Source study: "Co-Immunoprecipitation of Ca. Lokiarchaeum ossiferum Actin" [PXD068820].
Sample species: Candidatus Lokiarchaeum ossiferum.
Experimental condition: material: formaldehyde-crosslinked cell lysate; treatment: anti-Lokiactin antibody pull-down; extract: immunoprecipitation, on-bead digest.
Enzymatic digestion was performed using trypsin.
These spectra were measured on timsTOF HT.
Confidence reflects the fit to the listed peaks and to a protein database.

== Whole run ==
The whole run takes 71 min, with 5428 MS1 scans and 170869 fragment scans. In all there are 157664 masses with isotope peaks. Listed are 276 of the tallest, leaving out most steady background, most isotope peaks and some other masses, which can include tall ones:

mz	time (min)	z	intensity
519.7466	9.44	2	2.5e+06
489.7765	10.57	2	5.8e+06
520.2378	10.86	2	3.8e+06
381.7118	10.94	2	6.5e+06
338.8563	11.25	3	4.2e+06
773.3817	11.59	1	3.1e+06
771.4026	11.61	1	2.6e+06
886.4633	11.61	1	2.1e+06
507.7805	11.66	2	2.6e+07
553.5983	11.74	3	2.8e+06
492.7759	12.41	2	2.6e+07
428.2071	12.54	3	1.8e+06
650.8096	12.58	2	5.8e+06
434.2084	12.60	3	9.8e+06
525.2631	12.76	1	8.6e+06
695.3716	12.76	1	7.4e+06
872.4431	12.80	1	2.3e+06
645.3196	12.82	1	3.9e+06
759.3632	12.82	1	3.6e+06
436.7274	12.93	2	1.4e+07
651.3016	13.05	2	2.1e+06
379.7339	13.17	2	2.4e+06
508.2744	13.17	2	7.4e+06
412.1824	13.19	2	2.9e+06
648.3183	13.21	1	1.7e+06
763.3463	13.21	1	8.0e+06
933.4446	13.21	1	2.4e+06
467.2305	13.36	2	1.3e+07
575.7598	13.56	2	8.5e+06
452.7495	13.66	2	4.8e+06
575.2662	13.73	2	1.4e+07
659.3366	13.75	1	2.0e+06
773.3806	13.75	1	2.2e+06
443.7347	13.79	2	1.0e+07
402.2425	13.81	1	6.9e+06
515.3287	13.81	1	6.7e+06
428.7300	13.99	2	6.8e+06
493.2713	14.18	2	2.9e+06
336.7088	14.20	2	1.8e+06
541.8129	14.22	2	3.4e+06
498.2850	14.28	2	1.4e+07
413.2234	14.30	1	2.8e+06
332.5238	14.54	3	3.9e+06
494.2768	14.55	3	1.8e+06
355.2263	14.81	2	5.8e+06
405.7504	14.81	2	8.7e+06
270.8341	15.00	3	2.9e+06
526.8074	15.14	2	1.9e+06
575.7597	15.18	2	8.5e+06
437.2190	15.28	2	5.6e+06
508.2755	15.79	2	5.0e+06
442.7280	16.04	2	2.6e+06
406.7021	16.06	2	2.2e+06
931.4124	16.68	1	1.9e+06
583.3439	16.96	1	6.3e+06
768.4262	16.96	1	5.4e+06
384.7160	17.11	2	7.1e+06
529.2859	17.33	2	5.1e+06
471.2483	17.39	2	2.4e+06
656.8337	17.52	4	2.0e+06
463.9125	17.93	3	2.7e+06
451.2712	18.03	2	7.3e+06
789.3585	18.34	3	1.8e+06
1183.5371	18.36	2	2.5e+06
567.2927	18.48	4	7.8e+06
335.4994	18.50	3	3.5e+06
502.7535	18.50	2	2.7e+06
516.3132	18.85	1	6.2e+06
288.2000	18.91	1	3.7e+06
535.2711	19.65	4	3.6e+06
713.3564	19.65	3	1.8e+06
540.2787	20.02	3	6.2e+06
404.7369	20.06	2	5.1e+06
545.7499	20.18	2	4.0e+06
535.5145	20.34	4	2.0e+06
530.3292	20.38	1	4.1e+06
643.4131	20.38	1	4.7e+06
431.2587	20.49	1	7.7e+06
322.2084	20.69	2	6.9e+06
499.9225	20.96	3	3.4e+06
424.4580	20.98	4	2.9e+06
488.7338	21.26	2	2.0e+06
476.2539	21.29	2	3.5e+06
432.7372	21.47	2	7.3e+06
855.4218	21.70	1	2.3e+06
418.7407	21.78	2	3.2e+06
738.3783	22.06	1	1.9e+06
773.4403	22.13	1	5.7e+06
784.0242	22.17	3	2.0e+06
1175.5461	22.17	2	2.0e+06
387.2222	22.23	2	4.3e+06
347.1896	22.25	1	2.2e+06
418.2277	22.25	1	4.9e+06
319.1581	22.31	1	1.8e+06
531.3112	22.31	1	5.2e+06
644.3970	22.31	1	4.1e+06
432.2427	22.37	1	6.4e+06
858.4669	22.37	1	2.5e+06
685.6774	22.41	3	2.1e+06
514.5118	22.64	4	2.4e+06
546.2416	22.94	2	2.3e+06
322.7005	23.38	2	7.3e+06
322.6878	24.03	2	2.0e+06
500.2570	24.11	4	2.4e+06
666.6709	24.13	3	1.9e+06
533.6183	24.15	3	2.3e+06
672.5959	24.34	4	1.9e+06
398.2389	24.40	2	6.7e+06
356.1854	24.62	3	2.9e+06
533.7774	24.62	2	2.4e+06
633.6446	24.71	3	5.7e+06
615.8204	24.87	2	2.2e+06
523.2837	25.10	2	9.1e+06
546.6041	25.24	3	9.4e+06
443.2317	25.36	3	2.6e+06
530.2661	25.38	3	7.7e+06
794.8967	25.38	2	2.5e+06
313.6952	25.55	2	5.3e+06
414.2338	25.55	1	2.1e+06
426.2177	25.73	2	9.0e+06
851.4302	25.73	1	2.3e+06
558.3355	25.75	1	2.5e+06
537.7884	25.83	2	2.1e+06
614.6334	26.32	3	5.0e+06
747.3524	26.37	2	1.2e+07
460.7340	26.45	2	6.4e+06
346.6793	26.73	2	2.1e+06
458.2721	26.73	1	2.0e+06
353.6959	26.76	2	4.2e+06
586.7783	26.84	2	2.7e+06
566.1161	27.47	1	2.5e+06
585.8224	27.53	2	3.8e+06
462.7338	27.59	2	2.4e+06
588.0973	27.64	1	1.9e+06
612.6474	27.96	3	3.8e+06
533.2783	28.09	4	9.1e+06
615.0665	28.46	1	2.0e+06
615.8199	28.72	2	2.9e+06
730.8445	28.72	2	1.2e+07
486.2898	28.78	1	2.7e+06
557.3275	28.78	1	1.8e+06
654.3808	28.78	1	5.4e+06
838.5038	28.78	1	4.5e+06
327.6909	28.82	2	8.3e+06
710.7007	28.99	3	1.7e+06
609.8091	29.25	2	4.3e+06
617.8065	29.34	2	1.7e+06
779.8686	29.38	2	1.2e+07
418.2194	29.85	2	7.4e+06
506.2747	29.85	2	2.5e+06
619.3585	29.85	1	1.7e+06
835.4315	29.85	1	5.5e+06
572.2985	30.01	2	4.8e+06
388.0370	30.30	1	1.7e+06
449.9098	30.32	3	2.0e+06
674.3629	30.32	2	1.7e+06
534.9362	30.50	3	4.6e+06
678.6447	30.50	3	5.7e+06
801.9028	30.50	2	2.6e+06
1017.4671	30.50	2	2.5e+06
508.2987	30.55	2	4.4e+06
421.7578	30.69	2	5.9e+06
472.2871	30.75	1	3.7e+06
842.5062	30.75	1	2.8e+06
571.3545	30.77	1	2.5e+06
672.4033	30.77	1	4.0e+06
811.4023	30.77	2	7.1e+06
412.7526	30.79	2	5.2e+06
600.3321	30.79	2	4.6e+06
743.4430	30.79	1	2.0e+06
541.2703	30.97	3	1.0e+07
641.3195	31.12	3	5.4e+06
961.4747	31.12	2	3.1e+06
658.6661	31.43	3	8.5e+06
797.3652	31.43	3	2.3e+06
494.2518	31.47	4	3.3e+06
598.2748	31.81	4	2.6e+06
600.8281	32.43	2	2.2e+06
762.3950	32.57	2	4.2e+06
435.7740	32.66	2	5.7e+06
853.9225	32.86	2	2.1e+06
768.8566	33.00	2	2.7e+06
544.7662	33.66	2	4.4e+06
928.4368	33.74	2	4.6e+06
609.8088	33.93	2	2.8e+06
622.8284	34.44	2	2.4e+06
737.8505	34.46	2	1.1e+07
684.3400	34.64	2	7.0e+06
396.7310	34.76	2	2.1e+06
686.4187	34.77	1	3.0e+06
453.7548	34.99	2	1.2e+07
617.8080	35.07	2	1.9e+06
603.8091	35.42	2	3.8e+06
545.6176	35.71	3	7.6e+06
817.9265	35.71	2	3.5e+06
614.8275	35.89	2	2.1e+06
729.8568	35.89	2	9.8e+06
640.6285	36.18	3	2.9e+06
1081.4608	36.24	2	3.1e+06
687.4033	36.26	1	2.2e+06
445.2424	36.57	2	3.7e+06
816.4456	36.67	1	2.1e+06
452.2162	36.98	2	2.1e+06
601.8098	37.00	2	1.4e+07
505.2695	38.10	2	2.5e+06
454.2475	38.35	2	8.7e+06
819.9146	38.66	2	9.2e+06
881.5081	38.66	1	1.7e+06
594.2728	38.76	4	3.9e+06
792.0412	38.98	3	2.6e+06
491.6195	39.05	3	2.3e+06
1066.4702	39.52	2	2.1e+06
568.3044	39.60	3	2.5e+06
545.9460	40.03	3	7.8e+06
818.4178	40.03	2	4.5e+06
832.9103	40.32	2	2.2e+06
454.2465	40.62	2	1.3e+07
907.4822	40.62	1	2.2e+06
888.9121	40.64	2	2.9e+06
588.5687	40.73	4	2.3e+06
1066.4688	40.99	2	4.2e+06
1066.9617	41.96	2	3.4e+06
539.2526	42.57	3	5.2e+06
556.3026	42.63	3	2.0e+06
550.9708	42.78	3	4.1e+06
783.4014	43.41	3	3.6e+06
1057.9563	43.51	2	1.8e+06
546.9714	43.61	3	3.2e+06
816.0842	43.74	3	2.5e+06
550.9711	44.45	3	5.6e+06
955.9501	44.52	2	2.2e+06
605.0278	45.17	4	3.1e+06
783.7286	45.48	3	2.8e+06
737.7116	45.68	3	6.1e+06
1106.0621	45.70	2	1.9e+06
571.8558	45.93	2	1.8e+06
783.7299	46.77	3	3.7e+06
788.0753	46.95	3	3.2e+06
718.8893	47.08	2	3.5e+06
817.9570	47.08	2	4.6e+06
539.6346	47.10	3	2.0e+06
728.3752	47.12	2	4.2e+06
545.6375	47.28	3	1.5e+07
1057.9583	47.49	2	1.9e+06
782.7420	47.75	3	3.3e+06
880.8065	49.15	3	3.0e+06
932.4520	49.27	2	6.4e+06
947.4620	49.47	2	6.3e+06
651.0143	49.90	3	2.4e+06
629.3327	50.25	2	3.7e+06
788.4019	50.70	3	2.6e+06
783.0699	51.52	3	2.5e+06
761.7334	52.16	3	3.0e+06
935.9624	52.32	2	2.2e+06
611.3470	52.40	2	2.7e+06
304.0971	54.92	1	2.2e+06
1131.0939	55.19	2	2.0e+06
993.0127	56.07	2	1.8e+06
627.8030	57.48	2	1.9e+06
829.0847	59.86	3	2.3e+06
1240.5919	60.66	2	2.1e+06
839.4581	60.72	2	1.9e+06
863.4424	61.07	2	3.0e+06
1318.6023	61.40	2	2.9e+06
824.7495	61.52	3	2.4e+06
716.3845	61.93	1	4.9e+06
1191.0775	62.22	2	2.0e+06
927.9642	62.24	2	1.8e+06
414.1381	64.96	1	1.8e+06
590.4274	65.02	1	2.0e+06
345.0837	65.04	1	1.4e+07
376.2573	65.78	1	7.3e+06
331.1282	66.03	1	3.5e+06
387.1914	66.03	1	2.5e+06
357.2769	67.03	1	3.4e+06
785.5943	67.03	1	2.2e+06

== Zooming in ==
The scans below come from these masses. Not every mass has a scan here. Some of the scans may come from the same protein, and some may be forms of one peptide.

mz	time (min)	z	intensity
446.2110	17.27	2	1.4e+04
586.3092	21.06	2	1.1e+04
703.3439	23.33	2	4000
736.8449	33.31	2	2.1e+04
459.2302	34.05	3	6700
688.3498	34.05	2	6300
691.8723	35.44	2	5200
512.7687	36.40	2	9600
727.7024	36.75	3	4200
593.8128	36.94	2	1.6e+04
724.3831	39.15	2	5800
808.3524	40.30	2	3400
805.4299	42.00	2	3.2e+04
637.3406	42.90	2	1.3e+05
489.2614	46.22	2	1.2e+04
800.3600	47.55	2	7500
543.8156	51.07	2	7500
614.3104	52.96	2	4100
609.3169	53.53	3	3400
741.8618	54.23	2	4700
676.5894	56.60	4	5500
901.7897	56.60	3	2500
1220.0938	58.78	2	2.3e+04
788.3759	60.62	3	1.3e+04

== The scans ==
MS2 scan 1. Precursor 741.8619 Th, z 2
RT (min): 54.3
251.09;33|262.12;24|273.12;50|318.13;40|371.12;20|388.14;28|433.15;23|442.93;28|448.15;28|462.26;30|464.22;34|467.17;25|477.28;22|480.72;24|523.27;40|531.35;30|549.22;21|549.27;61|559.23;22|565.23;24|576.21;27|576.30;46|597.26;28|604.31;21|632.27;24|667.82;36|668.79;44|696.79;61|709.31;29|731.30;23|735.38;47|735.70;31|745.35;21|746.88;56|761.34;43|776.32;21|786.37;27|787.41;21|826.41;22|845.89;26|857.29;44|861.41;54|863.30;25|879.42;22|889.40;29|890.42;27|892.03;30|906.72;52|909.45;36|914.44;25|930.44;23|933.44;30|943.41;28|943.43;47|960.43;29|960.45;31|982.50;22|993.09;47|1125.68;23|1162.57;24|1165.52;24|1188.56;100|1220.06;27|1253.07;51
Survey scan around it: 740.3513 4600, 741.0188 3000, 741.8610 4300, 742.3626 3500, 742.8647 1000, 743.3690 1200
Candidate: ISQGDM[Oxidation]QLAIDYL
ID confidence: 90%
Source protein: DNA-binding protein HMt-2 (NEF87_005109, A0ABY6I2C3)
What each peak is:
b11 1188.56
a8 861.41
y5-H2O 576.30
y4 523.27
b9 960.45
b8 889.40
b9-NH3 943.41
y8 982.50
b7 776.32

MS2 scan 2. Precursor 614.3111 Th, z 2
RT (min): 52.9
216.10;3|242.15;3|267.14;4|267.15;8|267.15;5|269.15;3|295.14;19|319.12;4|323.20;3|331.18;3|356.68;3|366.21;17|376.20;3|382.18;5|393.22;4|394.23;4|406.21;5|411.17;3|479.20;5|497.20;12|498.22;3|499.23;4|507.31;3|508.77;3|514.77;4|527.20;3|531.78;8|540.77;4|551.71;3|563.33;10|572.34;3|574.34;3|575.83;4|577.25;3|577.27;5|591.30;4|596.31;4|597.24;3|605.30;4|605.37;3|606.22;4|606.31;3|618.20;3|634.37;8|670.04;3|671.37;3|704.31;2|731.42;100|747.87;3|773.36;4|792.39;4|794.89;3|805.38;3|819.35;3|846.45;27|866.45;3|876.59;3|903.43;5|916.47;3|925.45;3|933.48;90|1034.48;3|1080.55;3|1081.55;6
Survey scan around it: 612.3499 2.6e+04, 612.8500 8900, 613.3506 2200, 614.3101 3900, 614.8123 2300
Candidate: FFSDPAGLFAR
ID confidence: 99%
Source protein: NADH:ubiquinone oxidoreductase-like 20kDa subunit domain-containing protein (NEF87_001642, A0ABY6HR48)
What each peak is:
y7 731.42
y9 933.48
y8 846.45
b2 295.14
y7++ 366.21
b4 497.20
y5 563.33
y10-H2O++ 531.78
y6 634.37
a2 267.15
b4-H2O 479.20
b3 382.18
y3 393.22
p-H2O++ 605.30
y10++ 540.77
internal-AGL 242.15
y3-NH3 376.20
y10 1080.55
b7-H2O 704.31

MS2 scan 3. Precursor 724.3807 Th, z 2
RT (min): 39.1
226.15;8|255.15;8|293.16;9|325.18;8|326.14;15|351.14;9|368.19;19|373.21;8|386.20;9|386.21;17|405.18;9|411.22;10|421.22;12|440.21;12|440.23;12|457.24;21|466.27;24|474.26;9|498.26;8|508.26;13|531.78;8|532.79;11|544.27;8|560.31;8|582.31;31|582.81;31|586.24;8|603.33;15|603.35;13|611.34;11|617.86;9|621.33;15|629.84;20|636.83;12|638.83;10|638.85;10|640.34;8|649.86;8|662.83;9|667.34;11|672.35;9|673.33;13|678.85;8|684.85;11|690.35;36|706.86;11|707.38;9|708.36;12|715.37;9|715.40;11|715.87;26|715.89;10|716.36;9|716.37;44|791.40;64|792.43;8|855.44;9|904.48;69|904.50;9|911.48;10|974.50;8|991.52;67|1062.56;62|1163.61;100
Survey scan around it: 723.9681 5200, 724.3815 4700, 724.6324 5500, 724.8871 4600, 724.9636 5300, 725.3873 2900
Candidate: NGLTASLTSHFATK
ID confidence: 99%
Source protein: Iron-sulfur flavoprotein (NEF87_004635, A0ABY6HY48)
What each peak is:
y11 1163.61
y8 904.48
y9 991.52
y7 791.40
y10 1062.56
p-NH3++ M+1 716.37
y6 690.35
y11++ M+1 582.81
y11++ 582.31
p-NH3++ 715.87
y4 466.27
b5 457.24
y12-H2O++ 629.84
b4-H2O 368.19
b4 386.21
internal-TSH 326.14
y5 603.33
y6-NH3 673.33
b5-NH3 440.21
y12++ 638.85
y6-H2O 672.35
p-H2O++ 715.37
y10++ 531.78
internal-LTAS 373.21
b6 544.27
b7-NH3 640.34
y9-NH3 974.50

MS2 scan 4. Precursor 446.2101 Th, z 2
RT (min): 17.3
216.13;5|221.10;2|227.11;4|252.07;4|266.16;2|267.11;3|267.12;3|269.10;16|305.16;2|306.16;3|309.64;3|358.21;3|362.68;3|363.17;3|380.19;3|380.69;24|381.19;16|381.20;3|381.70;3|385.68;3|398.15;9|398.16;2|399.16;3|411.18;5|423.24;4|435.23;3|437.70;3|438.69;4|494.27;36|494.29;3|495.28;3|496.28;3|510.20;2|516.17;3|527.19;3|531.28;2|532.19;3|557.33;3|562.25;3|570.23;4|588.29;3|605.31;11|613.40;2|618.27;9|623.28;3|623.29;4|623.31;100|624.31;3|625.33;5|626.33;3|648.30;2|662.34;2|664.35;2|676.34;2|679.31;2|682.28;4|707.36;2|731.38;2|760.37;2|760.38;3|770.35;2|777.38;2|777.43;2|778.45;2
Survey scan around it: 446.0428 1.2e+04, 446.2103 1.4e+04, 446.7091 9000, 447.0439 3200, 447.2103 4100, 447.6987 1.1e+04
Candidate: HMETAFR
ID confidence: 60%
Other possibilities: MHETAFR (prob. 10%); something else (prob. 30%)
The order of two neighbouring residues is in doubt.
Source protein: Pyruvate synthase subunit PorA (NEF87_002874, A0ABY6HVV1), if the peptide is right
What each peak is (top candidate):
y5 623.31
y4 494.27
y5-H2O 605.31
b3 398.15
b5 570.23
p-NH3++ 437.70
y2-NH3 305.16

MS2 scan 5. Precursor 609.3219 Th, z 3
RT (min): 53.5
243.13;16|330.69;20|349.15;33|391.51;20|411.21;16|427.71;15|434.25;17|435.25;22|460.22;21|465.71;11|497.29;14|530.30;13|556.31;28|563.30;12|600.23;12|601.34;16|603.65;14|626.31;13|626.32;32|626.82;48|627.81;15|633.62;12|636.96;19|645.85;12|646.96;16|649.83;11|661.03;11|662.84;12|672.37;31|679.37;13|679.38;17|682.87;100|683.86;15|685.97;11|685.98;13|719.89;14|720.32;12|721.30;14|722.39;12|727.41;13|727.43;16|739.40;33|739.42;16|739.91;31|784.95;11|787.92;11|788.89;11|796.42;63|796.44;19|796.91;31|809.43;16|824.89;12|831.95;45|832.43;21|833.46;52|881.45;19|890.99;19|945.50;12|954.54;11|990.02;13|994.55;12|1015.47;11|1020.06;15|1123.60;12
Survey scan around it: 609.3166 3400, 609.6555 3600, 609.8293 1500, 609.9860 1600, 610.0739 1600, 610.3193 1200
Candidate: YANIIEELAHAGNPSVK
ID confidence: 99%
Source protein: DZANK-type domain-containing protein (NEF87_003832, A0ABY6HXH1)
What each peak is:
y13++ 682.87
y15++ 796.42
y12++ M+1 626.82
y16++ 831.95
b3 349.15
y14++ 739.40
y12++ 626.32
y7 672.37
y8 809.43
y6 601.34
y10++ 497.29
p-NH3+++ 603.65
y15-NH3++ 787.92

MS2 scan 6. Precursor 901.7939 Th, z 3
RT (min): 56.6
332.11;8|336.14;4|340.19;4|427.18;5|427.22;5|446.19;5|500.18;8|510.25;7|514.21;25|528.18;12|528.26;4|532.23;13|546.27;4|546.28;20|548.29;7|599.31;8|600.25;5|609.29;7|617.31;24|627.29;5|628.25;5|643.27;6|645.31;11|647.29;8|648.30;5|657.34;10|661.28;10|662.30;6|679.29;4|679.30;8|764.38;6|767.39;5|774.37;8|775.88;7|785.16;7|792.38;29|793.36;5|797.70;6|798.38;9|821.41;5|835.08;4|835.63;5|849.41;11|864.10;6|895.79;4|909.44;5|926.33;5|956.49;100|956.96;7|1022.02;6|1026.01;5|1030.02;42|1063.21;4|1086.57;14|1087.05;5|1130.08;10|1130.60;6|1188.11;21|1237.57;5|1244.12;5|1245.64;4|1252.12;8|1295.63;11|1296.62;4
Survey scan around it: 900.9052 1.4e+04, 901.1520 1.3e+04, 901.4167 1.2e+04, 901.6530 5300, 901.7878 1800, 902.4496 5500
Candidate: ISEDSLFPTQFVHDGFIISHSAQK
ID confidence: 90%
Source protein: Pyruvate synthase subunit PorA (NEF87_002874, A0ABY6HVV1)
What each peak is:
y17++ 956.49
y18++ 1030.02
b7 792.38
b5-H2O 514.21
a6 617.31
y19++ 1086.57
b5 532.23
y23++ 1295.63
b6 645.31
y6 657.34
y20++ 1130.08
y22++ 1252.12
b7-H2O 774.37
y23+++ 864.10
a7 764.38
b4-H2O 427.18
y22+++ 835.08
p-H2O+++ 895.79

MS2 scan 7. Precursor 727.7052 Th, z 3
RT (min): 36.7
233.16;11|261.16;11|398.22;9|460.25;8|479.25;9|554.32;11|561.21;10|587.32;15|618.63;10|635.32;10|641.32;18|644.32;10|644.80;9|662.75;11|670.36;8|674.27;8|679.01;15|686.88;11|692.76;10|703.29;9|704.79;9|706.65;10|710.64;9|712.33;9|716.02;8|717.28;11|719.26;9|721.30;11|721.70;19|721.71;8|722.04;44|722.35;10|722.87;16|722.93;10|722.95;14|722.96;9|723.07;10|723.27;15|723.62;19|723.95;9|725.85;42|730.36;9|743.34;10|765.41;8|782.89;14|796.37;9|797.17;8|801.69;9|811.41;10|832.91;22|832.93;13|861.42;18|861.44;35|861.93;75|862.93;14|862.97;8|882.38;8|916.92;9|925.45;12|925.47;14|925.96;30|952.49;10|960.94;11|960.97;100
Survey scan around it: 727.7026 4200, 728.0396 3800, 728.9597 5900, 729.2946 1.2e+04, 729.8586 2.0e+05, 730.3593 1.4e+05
Candidate: FLAQGTIYPDRVESQAGSGGK
ID confidence: 90%
Source protein: GMP synthase [glutamine-hydrolyzing] (guaA, A0ABY6HYM2)
What each peak is:
b18++ 960.97
p-H2O+++ M+1 722.04
y14++ 725.85
y16++ 832.91
p-H2O+++ 721.70
y17++ 861.42
y18++ 925.45
a2 233.16
b2 261.16
y13-H2O++ 635.32
y13++ 644.32
b4 460.25

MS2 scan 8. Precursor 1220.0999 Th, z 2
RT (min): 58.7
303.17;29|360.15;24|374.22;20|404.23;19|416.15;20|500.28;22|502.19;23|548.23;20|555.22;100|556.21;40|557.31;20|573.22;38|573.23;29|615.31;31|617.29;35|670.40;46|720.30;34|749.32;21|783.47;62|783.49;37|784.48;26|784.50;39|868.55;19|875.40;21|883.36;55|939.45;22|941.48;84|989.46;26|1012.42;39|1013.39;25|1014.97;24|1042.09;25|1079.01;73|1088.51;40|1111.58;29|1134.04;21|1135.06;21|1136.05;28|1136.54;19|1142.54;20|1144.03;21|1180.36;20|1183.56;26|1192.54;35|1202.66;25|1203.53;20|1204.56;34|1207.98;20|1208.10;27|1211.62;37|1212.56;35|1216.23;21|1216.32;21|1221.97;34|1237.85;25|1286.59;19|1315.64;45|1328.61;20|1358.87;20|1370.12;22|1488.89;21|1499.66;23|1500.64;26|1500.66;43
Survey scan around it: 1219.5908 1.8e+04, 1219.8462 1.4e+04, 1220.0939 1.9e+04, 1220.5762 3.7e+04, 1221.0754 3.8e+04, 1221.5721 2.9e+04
Candidate: IGIPFAAITTDSGMTTLNSPC[Carbamidomethyl]SGK
ID confidence: 60%
Other possibilities: something else (prob. 40%)
Source protein: GTP-binding protein (NEF87_002033, A0ABY6HQG9), if the peptide is right
What each peak is:
b8 783.47
b7 670.40
y22++ 1135.06
y7 749.32

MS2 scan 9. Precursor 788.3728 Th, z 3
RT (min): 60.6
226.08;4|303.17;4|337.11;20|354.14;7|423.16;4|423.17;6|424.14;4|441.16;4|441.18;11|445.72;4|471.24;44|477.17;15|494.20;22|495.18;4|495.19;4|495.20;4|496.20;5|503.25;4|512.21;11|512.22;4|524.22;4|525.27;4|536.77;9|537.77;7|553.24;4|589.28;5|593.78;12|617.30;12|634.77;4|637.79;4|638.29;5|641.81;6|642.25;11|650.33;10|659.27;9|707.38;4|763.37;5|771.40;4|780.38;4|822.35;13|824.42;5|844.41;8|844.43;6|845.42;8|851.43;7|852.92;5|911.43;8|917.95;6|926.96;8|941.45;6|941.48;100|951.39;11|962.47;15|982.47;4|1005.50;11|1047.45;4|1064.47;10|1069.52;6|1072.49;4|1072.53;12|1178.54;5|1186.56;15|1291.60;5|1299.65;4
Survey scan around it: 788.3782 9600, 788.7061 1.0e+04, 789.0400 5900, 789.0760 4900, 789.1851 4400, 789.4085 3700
Candidate: DHTYETGFIIELEEITEVQP
ID confidence: 60%
Other possibilities: something else (prob. 40%)
Source protein: GTP-binding protein (NEF87_002033, A0ABY6HQG9), if the peptide is right
What each peak is:
y10 1186.56
b8 951.39
b9 1064.47
b3 354.14
b10++ 589.28
y11 1299.65

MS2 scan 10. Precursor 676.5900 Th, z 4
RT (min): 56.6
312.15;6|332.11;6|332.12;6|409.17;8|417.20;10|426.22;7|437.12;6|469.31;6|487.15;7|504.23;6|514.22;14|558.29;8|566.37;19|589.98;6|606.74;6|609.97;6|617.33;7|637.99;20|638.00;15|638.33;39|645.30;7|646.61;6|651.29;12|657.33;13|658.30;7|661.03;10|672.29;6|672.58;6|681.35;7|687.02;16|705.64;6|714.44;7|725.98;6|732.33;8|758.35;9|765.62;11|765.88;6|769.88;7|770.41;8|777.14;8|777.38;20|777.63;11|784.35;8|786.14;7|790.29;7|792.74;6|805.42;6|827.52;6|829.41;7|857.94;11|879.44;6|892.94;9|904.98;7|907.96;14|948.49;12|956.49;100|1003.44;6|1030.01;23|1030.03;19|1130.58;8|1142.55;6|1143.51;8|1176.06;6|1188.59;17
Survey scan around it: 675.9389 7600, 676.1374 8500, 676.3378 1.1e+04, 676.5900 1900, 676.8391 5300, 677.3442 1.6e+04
Same neutral mass as scan 6, at another charge and at about the same time. The peaks in common include that scan's b6, y6, y17++ and y18++.
Candidate: ISEDSLFPTQFVHDGFIISHSAQK
ID confidence: 60%
Other possibilities: something else (prob. 40%)
Source protein: Pyruvate synthase subunit PorA (NEF87_002874, A0ABY6HVV1), if the peptide is right
What each peak is:
y17++ 956.49
y17+++ M+1 638.33
y17+++ 637.99
y18++ 1030.03
y18+++ 687.02
y16++ 907.96
b5-H2O 514.22
y6 657.33
y7 770.41
b6 645.30
internal-SED 332.11
b3-H2O 312.15

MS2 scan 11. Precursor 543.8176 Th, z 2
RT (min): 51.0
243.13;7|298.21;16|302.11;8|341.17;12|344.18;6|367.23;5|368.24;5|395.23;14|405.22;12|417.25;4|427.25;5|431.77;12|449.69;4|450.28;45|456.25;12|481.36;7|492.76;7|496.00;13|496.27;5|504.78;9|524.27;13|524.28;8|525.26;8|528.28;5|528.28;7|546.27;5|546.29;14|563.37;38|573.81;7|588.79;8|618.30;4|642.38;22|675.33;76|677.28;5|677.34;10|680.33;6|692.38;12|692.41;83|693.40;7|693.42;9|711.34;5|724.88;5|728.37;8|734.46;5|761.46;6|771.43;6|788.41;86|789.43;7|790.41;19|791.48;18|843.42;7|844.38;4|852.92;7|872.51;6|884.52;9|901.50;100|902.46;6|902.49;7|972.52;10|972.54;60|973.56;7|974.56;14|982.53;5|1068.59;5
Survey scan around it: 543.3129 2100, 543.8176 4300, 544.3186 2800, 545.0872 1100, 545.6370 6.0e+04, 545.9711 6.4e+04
Candidate: [Gln->pyro-Glu]-QLAVEIFKR
ID confidence: 95%
Source protein: GTP-binding protein (NEF87_002033, A0ABY6HQG9)
What each peak is:
y5 692.41
y3 450.28
y4 563.37
y6 791.48
b4 395.23
b5 524.27
y7++ 431.77
a4 367.23

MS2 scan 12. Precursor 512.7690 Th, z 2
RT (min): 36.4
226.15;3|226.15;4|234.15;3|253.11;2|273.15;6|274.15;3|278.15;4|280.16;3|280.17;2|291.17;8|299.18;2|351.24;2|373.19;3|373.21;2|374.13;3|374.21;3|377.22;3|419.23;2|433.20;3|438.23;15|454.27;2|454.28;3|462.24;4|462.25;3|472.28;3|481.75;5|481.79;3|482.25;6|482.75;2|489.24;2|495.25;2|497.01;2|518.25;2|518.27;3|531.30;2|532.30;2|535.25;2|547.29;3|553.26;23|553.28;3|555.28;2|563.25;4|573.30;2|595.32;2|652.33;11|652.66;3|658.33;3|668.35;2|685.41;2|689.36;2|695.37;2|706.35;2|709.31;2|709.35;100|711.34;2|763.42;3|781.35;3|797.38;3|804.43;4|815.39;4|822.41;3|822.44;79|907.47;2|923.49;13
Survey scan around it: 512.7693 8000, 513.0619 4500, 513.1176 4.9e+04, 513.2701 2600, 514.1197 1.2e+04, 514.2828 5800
Candidate: TTLGVDFGSK
ID confidence: 99%
Source protein: GTP-binding protein (NEF87_002033, A0ABY6HQG9)
What each peak is:
y7 709.35
y8 822.44
y5 553.26
y4 438.23
y9 923.49
y6 652.33
y3 291.17
y3-H2O 273.15
y8-H2O 804.43
b5 472.28
y9++ 462.25
b4 373.21
y5-H2O 535.25
b5-H2O 454.27

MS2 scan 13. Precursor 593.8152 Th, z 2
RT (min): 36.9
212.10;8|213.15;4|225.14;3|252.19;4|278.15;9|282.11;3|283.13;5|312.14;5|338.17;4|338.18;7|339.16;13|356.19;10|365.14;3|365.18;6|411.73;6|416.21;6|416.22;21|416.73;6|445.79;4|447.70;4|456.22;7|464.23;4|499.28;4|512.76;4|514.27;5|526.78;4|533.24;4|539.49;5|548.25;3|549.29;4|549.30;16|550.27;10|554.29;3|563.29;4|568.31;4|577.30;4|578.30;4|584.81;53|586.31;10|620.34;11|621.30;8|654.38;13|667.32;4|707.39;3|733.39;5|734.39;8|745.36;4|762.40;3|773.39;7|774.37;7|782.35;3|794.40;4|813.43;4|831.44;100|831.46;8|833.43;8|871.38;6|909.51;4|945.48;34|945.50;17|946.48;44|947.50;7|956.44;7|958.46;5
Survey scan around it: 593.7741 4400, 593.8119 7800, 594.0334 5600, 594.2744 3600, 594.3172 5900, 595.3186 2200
Candidate: QLNPNALASMK
ID confidence: 99%
Source protein: GTP-binding protein (NEF87_002033, A0ABY6HQG9)
What each peak is:
y8 831.44
p-H2O++ 584.81
y9 945.48
y8++ 416.22
y5 549.30
b3-NH3 339.16
y6 620.34
b3 356.19
y2 278.15
b6-NH3 621.30
y7 734.39
internal-NP 212.10
b3-H2O 338.18
y3 365.18
b7-H2O 733.39
y9-H2O++ 464.23
y8-H2O 813.43
internal-PNALAS 554.29

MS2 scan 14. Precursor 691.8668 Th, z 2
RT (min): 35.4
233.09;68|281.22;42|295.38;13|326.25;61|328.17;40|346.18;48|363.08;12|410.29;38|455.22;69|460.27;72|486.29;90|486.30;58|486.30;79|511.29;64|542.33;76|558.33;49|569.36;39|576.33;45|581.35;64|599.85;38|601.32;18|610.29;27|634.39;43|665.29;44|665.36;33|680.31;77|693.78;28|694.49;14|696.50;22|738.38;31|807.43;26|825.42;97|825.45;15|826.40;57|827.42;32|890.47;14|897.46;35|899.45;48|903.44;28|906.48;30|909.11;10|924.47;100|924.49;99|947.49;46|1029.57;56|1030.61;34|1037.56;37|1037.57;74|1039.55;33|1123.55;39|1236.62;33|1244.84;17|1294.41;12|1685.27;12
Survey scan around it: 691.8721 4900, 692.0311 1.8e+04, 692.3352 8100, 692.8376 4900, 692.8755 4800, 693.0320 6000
Candidate: TMIIVSHDPELK
ID confidence: 99%
Source protein: Vitamin B12 import ATP-binding protein BtuD (NEF87_001748, A0ABY6HPL2)
What each peak is:
y8 924.49
y7 825.42
internal-DPEL 455.22
b2 233.09
internal-IIV 326.25
y4 486.30
b5 558.33
b3 346.18
b3-H2O 328.17
b10 1123.55
y9 1037.56
b8 897.46
b11 1236.62
y6 738.38
y8-H2O 906.48
y5 601.32

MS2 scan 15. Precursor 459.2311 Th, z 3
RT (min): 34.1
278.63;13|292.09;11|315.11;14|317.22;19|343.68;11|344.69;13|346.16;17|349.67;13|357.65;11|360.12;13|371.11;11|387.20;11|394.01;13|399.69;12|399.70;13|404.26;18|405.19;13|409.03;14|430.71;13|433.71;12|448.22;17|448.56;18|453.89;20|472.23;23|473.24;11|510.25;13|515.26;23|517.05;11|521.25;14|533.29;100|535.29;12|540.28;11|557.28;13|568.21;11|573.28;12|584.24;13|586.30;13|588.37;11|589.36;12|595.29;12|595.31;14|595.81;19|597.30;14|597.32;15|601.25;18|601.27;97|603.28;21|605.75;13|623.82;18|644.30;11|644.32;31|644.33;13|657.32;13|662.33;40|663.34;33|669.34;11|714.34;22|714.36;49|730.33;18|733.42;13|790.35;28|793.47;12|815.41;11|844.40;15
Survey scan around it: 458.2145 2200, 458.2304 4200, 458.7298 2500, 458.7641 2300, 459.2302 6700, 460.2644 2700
Candidate: WREELEESLGK
ID confidence: 99%
Source protein: GTP-binding protein (NEF87_002033, A0ABY6HQG9)
What each peak is:
y5 533.29
b4 601.27
b5 714.36
y6 662.33
b3 472.23
y3 317.22
y10++ M+1 595.81
y4 404.26
y10++ 595.31
y6-H2O 644.33
b4-NH3 584.24
y10-H2O++ 586.30

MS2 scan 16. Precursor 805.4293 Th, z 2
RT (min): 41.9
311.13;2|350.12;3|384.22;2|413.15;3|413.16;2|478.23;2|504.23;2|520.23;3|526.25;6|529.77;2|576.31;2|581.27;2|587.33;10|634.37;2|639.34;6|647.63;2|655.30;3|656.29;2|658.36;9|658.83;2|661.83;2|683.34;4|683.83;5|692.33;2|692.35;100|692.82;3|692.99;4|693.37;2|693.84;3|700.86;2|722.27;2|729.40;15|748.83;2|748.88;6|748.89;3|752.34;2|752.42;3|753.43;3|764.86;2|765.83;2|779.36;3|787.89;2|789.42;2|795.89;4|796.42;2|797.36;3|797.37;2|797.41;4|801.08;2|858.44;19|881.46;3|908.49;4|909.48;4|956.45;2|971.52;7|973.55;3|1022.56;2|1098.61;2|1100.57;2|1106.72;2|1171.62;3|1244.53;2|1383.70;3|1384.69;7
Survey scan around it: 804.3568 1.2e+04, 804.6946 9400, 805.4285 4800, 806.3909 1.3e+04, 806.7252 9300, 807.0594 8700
Candidate: ILPDAELEAANQGIR
ID confidence: 99%
Source protein: Probable translation initiation factor IF-2 (infB, A0ABY6HNJ0)
What each peak is:
y13++ 692.35
y8 858.44
y7 729.40
y5 587.33
y6 658.36
y9 971.52
internal-PDAEL 526.25
b6 639.34
y13-NH3++ 683.83
y13-H2O++ 683.34
y11 1171.62
b8 881.46
internal-PDAELE 655.30
b7 752.42
y13 1383.70
y14++ 748.89
y10 1100.57
p-H2O++ 796.42

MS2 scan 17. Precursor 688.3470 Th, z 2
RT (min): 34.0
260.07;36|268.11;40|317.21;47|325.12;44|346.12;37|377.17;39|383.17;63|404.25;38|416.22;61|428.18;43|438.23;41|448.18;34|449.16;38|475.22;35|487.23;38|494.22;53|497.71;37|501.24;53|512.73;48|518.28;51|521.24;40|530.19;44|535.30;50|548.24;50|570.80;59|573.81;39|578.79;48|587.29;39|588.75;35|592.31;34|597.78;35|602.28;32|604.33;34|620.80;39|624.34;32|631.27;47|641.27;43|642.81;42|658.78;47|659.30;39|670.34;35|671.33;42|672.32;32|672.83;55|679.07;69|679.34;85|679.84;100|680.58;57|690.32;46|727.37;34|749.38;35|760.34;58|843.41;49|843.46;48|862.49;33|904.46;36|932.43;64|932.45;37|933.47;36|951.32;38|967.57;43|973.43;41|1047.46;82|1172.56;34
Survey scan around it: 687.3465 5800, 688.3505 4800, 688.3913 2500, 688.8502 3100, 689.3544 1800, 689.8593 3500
Candidate: WREELEESLGK
ID confidence: 90%
Source protein: GTP-binding protein (NEF87_002033, A0ABY6HQG9)
What each peak is:
p-NH3++ 679.84
p-H2O++ 679.34
b6 843.41
y3 317.21
b8-H2O++ 521.24
y4 404.25
y8 904.46
b9 1172.56

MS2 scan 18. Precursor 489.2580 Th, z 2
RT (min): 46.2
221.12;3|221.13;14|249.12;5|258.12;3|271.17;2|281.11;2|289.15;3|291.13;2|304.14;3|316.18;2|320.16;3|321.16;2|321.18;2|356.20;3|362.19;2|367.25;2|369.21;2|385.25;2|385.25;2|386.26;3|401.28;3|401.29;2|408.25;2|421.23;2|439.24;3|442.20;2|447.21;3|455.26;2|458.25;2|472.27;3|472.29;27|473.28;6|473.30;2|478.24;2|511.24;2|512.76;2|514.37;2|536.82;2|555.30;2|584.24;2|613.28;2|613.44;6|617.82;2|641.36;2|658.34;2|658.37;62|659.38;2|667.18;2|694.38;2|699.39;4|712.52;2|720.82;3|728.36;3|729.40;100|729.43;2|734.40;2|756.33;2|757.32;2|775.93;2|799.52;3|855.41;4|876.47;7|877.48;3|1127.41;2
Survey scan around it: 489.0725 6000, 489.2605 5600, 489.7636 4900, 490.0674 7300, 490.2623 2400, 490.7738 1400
Candidate: TFAWSPLR
ID confidence: 90%
Source protein: DNA-binding protein HMt-2 (NEF87_005109, A0ABY6I2C3)
What each peak is:
y6 729.40
y5 658.37
y4 472.29
a2 221.13
y7 876.47
b2 249.12
y6-H2O++ 356.20
b3 320.16
y4-NH3 455.26
y5-NH3++ 321.18
y3 385.25
Probable co-eluting peptide: RHPDYSVVLLLR, charge 3, m/z 489.95; its peaks: y3 401.29, y4 514.37, y5 613.44, b7 855.41

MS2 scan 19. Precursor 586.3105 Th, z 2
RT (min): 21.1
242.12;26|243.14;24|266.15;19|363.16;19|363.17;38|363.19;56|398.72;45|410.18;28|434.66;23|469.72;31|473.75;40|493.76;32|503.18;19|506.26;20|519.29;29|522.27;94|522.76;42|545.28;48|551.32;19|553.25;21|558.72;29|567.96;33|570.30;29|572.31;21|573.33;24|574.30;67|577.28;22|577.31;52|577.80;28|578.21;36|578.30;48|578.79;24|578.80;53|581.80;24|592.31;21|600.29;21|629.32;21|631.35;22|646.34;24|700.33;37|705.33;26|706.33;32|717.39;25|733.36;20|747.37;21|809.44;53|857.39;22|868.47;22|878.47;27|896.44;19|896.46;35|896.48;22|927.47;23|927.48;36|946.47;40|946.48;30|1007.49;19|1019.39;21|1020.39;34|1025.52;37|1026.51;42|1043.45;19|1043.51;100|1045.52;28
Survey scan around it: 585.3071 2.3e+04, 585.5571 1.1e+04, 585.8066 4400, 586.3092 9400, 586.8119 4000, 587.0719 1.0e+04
Candidate: KPNVC[Carbamidomethyl]PLSEK
ID confidence: 99%
Source protein: Iron-sulfur flavoprotein (NEF87_004635, A0ABY6HY48)
What each peak is:
y9 1043.51
y9++ 522.27
y3 363.19
b7 809.44
p-H2O++ 577.31
y9-NH3 1026.51
y8 946.47
b9 1025.52
b8 896.46
p-NH3++ 577.80
b8-H2O 878.47
y5 573.33
y6 733.36
b9-H2O 1007.49

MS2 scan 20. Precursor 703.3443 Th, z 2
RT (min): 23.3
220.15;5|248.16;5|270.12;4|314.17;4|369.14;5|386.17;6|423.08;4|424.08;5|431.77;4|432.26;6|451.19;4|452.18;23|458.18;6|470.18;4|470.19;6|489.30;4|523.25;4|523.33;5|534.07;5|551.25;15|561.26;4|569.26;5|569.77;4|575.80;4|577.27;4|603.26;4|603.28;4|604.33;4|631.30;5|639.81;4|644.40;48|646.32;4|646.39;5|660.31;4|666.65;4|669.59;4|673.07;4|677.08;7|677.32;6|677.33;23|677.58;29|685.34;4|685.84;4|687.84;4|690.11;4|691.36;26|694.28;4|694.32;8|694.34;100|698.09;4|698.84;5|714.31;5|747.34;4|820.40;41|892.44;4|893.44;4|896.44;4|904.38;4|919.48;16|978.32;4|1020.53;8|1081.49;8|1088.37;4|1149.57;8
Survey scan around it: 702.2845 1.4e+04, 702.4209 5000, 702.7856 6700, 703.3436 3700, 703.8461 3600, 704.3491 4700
Candidate: QQETVESDIQTK
ID confidence: 99%
Source protein: ATP-dependent endonuclease (NEF87_000455, A0ABY6HKX1)
What each peak is:
p-H2O++ 694.34
y7 820.40
y6 691.36
y8 919.48
y9 1020.53
y10 1149.57
b3 386.17
b4-NH3 470.19
b5-NH3 569.26
y2 248.16
b3-NH3 369.14
y5 604.33
y4 489.30

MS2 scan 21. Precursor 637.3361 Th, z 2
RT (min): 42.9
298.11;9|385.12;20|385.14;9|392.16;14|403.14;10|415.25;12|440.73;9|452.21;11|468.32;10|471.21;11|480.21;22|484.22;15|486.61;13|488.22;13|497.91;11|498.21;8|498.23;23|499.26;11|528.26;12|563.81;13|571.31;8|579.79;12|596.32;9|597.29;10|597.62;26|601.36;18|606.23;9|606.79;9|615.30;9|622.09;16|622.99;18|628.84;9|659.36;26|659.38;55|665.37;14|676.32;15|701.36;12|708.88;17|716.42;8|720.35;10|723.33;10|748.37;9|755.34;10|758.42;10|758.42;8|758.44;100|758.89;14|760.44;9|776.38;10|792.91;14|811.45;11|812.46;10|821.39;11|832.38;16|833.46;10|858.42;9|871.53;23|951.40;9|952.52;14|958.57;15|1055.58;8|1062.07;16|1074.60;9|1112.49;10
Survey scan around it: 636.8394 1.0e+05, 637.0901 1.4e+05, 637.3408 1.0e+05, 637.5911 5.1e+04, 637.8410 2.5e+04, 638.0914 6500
Candidate: EADSIVIEEIR
ID confidence: 90%
Source protein: GMP synthase [glutamine-hydrolyzing] (guaA, A0ABY6HYM2)
What each peak is:
y6 758.44
y5 659.38
y7 871.53
b5-H2O 498.23
y8 958.57
y10-H2O++ 563.81
b4 403.14
b6-H2O 597.29
b4-H2O 385.14
b3-H2O 298.11
b6 615.30
y9-H2O 1055.58

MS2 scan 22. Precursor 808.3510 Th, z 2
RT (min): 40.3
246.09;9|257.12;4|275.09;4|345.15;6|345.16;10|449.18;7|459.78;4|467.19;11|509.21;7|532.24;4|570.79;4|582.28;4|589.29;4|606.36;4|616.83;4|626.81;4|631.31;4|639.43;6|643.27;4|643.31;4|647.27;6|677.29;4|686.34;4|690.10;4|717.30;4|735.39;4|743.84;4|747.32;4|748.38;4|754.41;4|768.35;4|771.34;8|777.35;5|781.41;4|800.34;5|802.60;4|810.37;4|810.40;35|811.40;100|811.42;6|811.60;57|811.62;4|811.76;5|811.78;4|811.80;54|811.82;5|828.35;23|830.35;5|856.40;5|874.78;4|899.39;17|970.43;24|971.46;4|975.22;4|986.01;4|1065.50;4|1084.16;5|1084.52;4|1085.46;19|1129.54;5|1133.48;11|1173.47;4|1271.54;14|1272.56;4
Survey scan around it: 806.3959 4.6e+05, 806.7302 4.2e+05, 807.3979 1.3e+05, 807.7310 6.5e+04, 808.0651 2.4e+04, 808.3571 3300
Candidate: MNVWDAAGQAM[Oxidation]YDK
ID confidence: 99%
Source protein: GTP-binding protein (NEF87_002033, A0ABY6HQG9)
What each peak is:
y9 970.43
y7 828.35
y10 1085.46
y8 899.39
y11 1271.54
b3 345.16
y6 771.34
y5 643.27
y12-NH3++ 677.29
b6 717.30
b11-H2O 1173.47
internal-AGQ 257.12

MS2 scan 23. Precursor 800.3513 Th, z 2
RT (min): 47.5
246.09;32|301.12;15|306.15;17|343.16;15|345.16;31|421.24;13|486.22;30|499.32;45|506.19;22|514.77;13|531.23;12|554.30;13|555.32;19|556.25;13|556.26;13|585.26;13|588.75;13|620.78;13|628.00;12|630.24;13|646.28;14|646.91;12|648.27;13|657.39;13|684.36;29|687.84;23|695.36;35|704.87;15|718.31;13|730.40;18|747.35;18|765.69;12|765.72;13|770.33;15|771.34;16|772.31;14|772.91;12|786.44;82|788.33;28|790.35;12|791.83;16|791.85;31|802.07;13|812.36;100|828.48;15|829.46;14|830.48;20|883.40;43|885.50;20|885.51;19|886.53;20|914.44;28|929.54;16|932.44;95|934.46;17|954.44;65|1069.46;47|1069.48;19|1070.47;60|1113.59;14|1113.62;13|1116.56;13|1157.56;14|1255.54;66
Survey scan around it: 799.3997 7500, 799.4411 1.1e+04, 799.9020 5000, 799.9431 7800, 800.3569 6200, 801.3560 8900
Against scan 22, the neutral mass is about 16.00 Da lighter. The peaks in common include that scan's b3. Shifted by that mass: scan 22's y7 to 812.36, y8 to 883.40, y9 to 954.44, y10 to 1069.46, y11 to 1255.54.
Candidate: MNVWDAAGQAMYDK
ID confidence: 99%
Source protein: GTP-binding protein (NEF87_002033, A0ABY6HQG9)
What each peak is:
y7 812.36
y11 1255.54
y9 954.44
y10 M+1 1070.47
y10 1069.46
y8 883.40
b2 246.09
b3 345.16
b7 788.33
p-NH3++ 791.83
b7-H2O 770.33
b5 646.28
y4 556.25
b4 531.23

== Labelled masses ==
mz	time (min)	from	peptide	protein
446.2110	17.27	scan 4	HMETAFR (uncertain)	Pyruvate synthase subunit PorA (A0ABY6HVV1), if the peptide is right
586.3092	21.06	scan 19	KPNVC[Carbamidomethyl]PLSEK	Iron-sulfur flavoprotein (A0ABY6HY48)
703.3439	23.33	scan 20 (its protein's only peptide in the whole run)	QQETVESDIQTK	ATP-dependent endonuclease (A0ABY6HKX1) (rests on one peptide)
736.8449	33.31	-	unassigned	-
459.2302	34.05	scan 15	WREELEESLGK	GTP-binding protein (A0ABY6HQG9)
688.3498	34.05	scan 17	WREELEESLGK	GTP-binding protein (A0ABY6HQG9)
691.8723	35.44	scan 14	TMIIVSHDPELK	Vitamin B12 import ATP-binding protein BtuD (A0ABY6HPL2)
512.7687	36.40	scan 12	TTLGVDFGSK	GTP-binding protein (A0ABY6HQG9)
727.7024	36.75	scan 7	FLAQGTIYPDRVESQAGSGGK	guaA
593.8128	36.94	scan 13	QLNPNALASMK	GTP-binding protein (A0ABY6HQG9)
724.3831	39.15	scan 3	NGLTASLTSHFATK	Iron-sulfur flavoprotein (A0ABY6HY48)
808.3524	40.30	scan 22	MNVWDAAGQAM[Oxidation]YDK	GTP-binding protein (A0ABY6HQG9)
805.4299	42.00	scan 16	ILPDAELEAANQGIR	infB
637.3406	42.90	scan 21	EADSIVIEEIR	guaA
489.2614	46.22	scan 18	TFAWSPLR	DNA-binding protein HMt-2 (A0ABY6I2C3)
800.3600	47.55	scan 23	MNVWDAAGQAMYDK	GTP-binding protein (A0ABY6HQG9)
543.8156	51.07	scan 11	[Gln->pyro-Glu]-QLAVEIFKR	GTP-binding protein (A0ABY6HQG9)
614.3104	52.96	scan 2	FFSDPAGLFAR	NADH:ubiquinone oxidoreductase-like 20kDa subunit domain-containing protein (A0ABY6HR48)
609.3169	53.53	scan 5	YANIIEELAHAGNPSVK	DZANK-type domain-containing protein (A0ABY6HXH1)
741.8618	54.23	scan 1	ISQGDM[Oxidation]QLAIDYL	DNA-binding protein HMt-2 (A0ABY6I2C3)
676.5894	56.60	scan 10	ISEDSLFPTQFVHDGFIISHSAQK (uncertain)	Pyruvate synthase subunit PorA (A0ABY6HVV1), if the peptide is right
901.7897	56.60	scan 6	ISEDSLFPTQFVHDGFIISHSAQK	Pyruvate synthase subunit PorA (A0ABY6HVV1)
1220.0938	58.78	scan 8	IGIPFAAITTDSGMTTLNSPC[Carbamidomethyl]SGK (uncertain)	GTP-binding protein (A0ABY6HQG9), if the peptide is right
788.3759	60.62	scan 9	DHTYETGFIIELEEITEVQP (uncertain)	GTP-binding protein (A0ABY6HQG9), if the peptide is right

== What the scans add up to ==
- Scans 1 and 18: 2 peptides of DNA-binding protein HMt-2 (NEF87_005109, A0ABY6I2C3). These scans cover residues 7-14 and 60-72 of its 72 residues.
- Scans 3 and 19: 2 peptides of Iron-sulfur flavoprotein (NEF87_004635, A0ABY6HY48). These scans cover residues 15-28 and 68-77 of its 214 residues.
- Scans 7 and 21: 2 peptides of GMP synthase [glutamine-hydrolyzing] (guaA, A0ABY6HYM2). These scans cover residues 326-346 and 421-431 of its 520 residues.
- Scans 11, 12, 13, 15, 17, 22 and 23: 5 peptides of GTP-binding protein (NEF87_002033, A0ABY6HQG9). These scans cover residues 84-94, 170-179, 202-215, 245-255 and 304-312 of its 317 residues. Scans 8 and 9 may belong here too.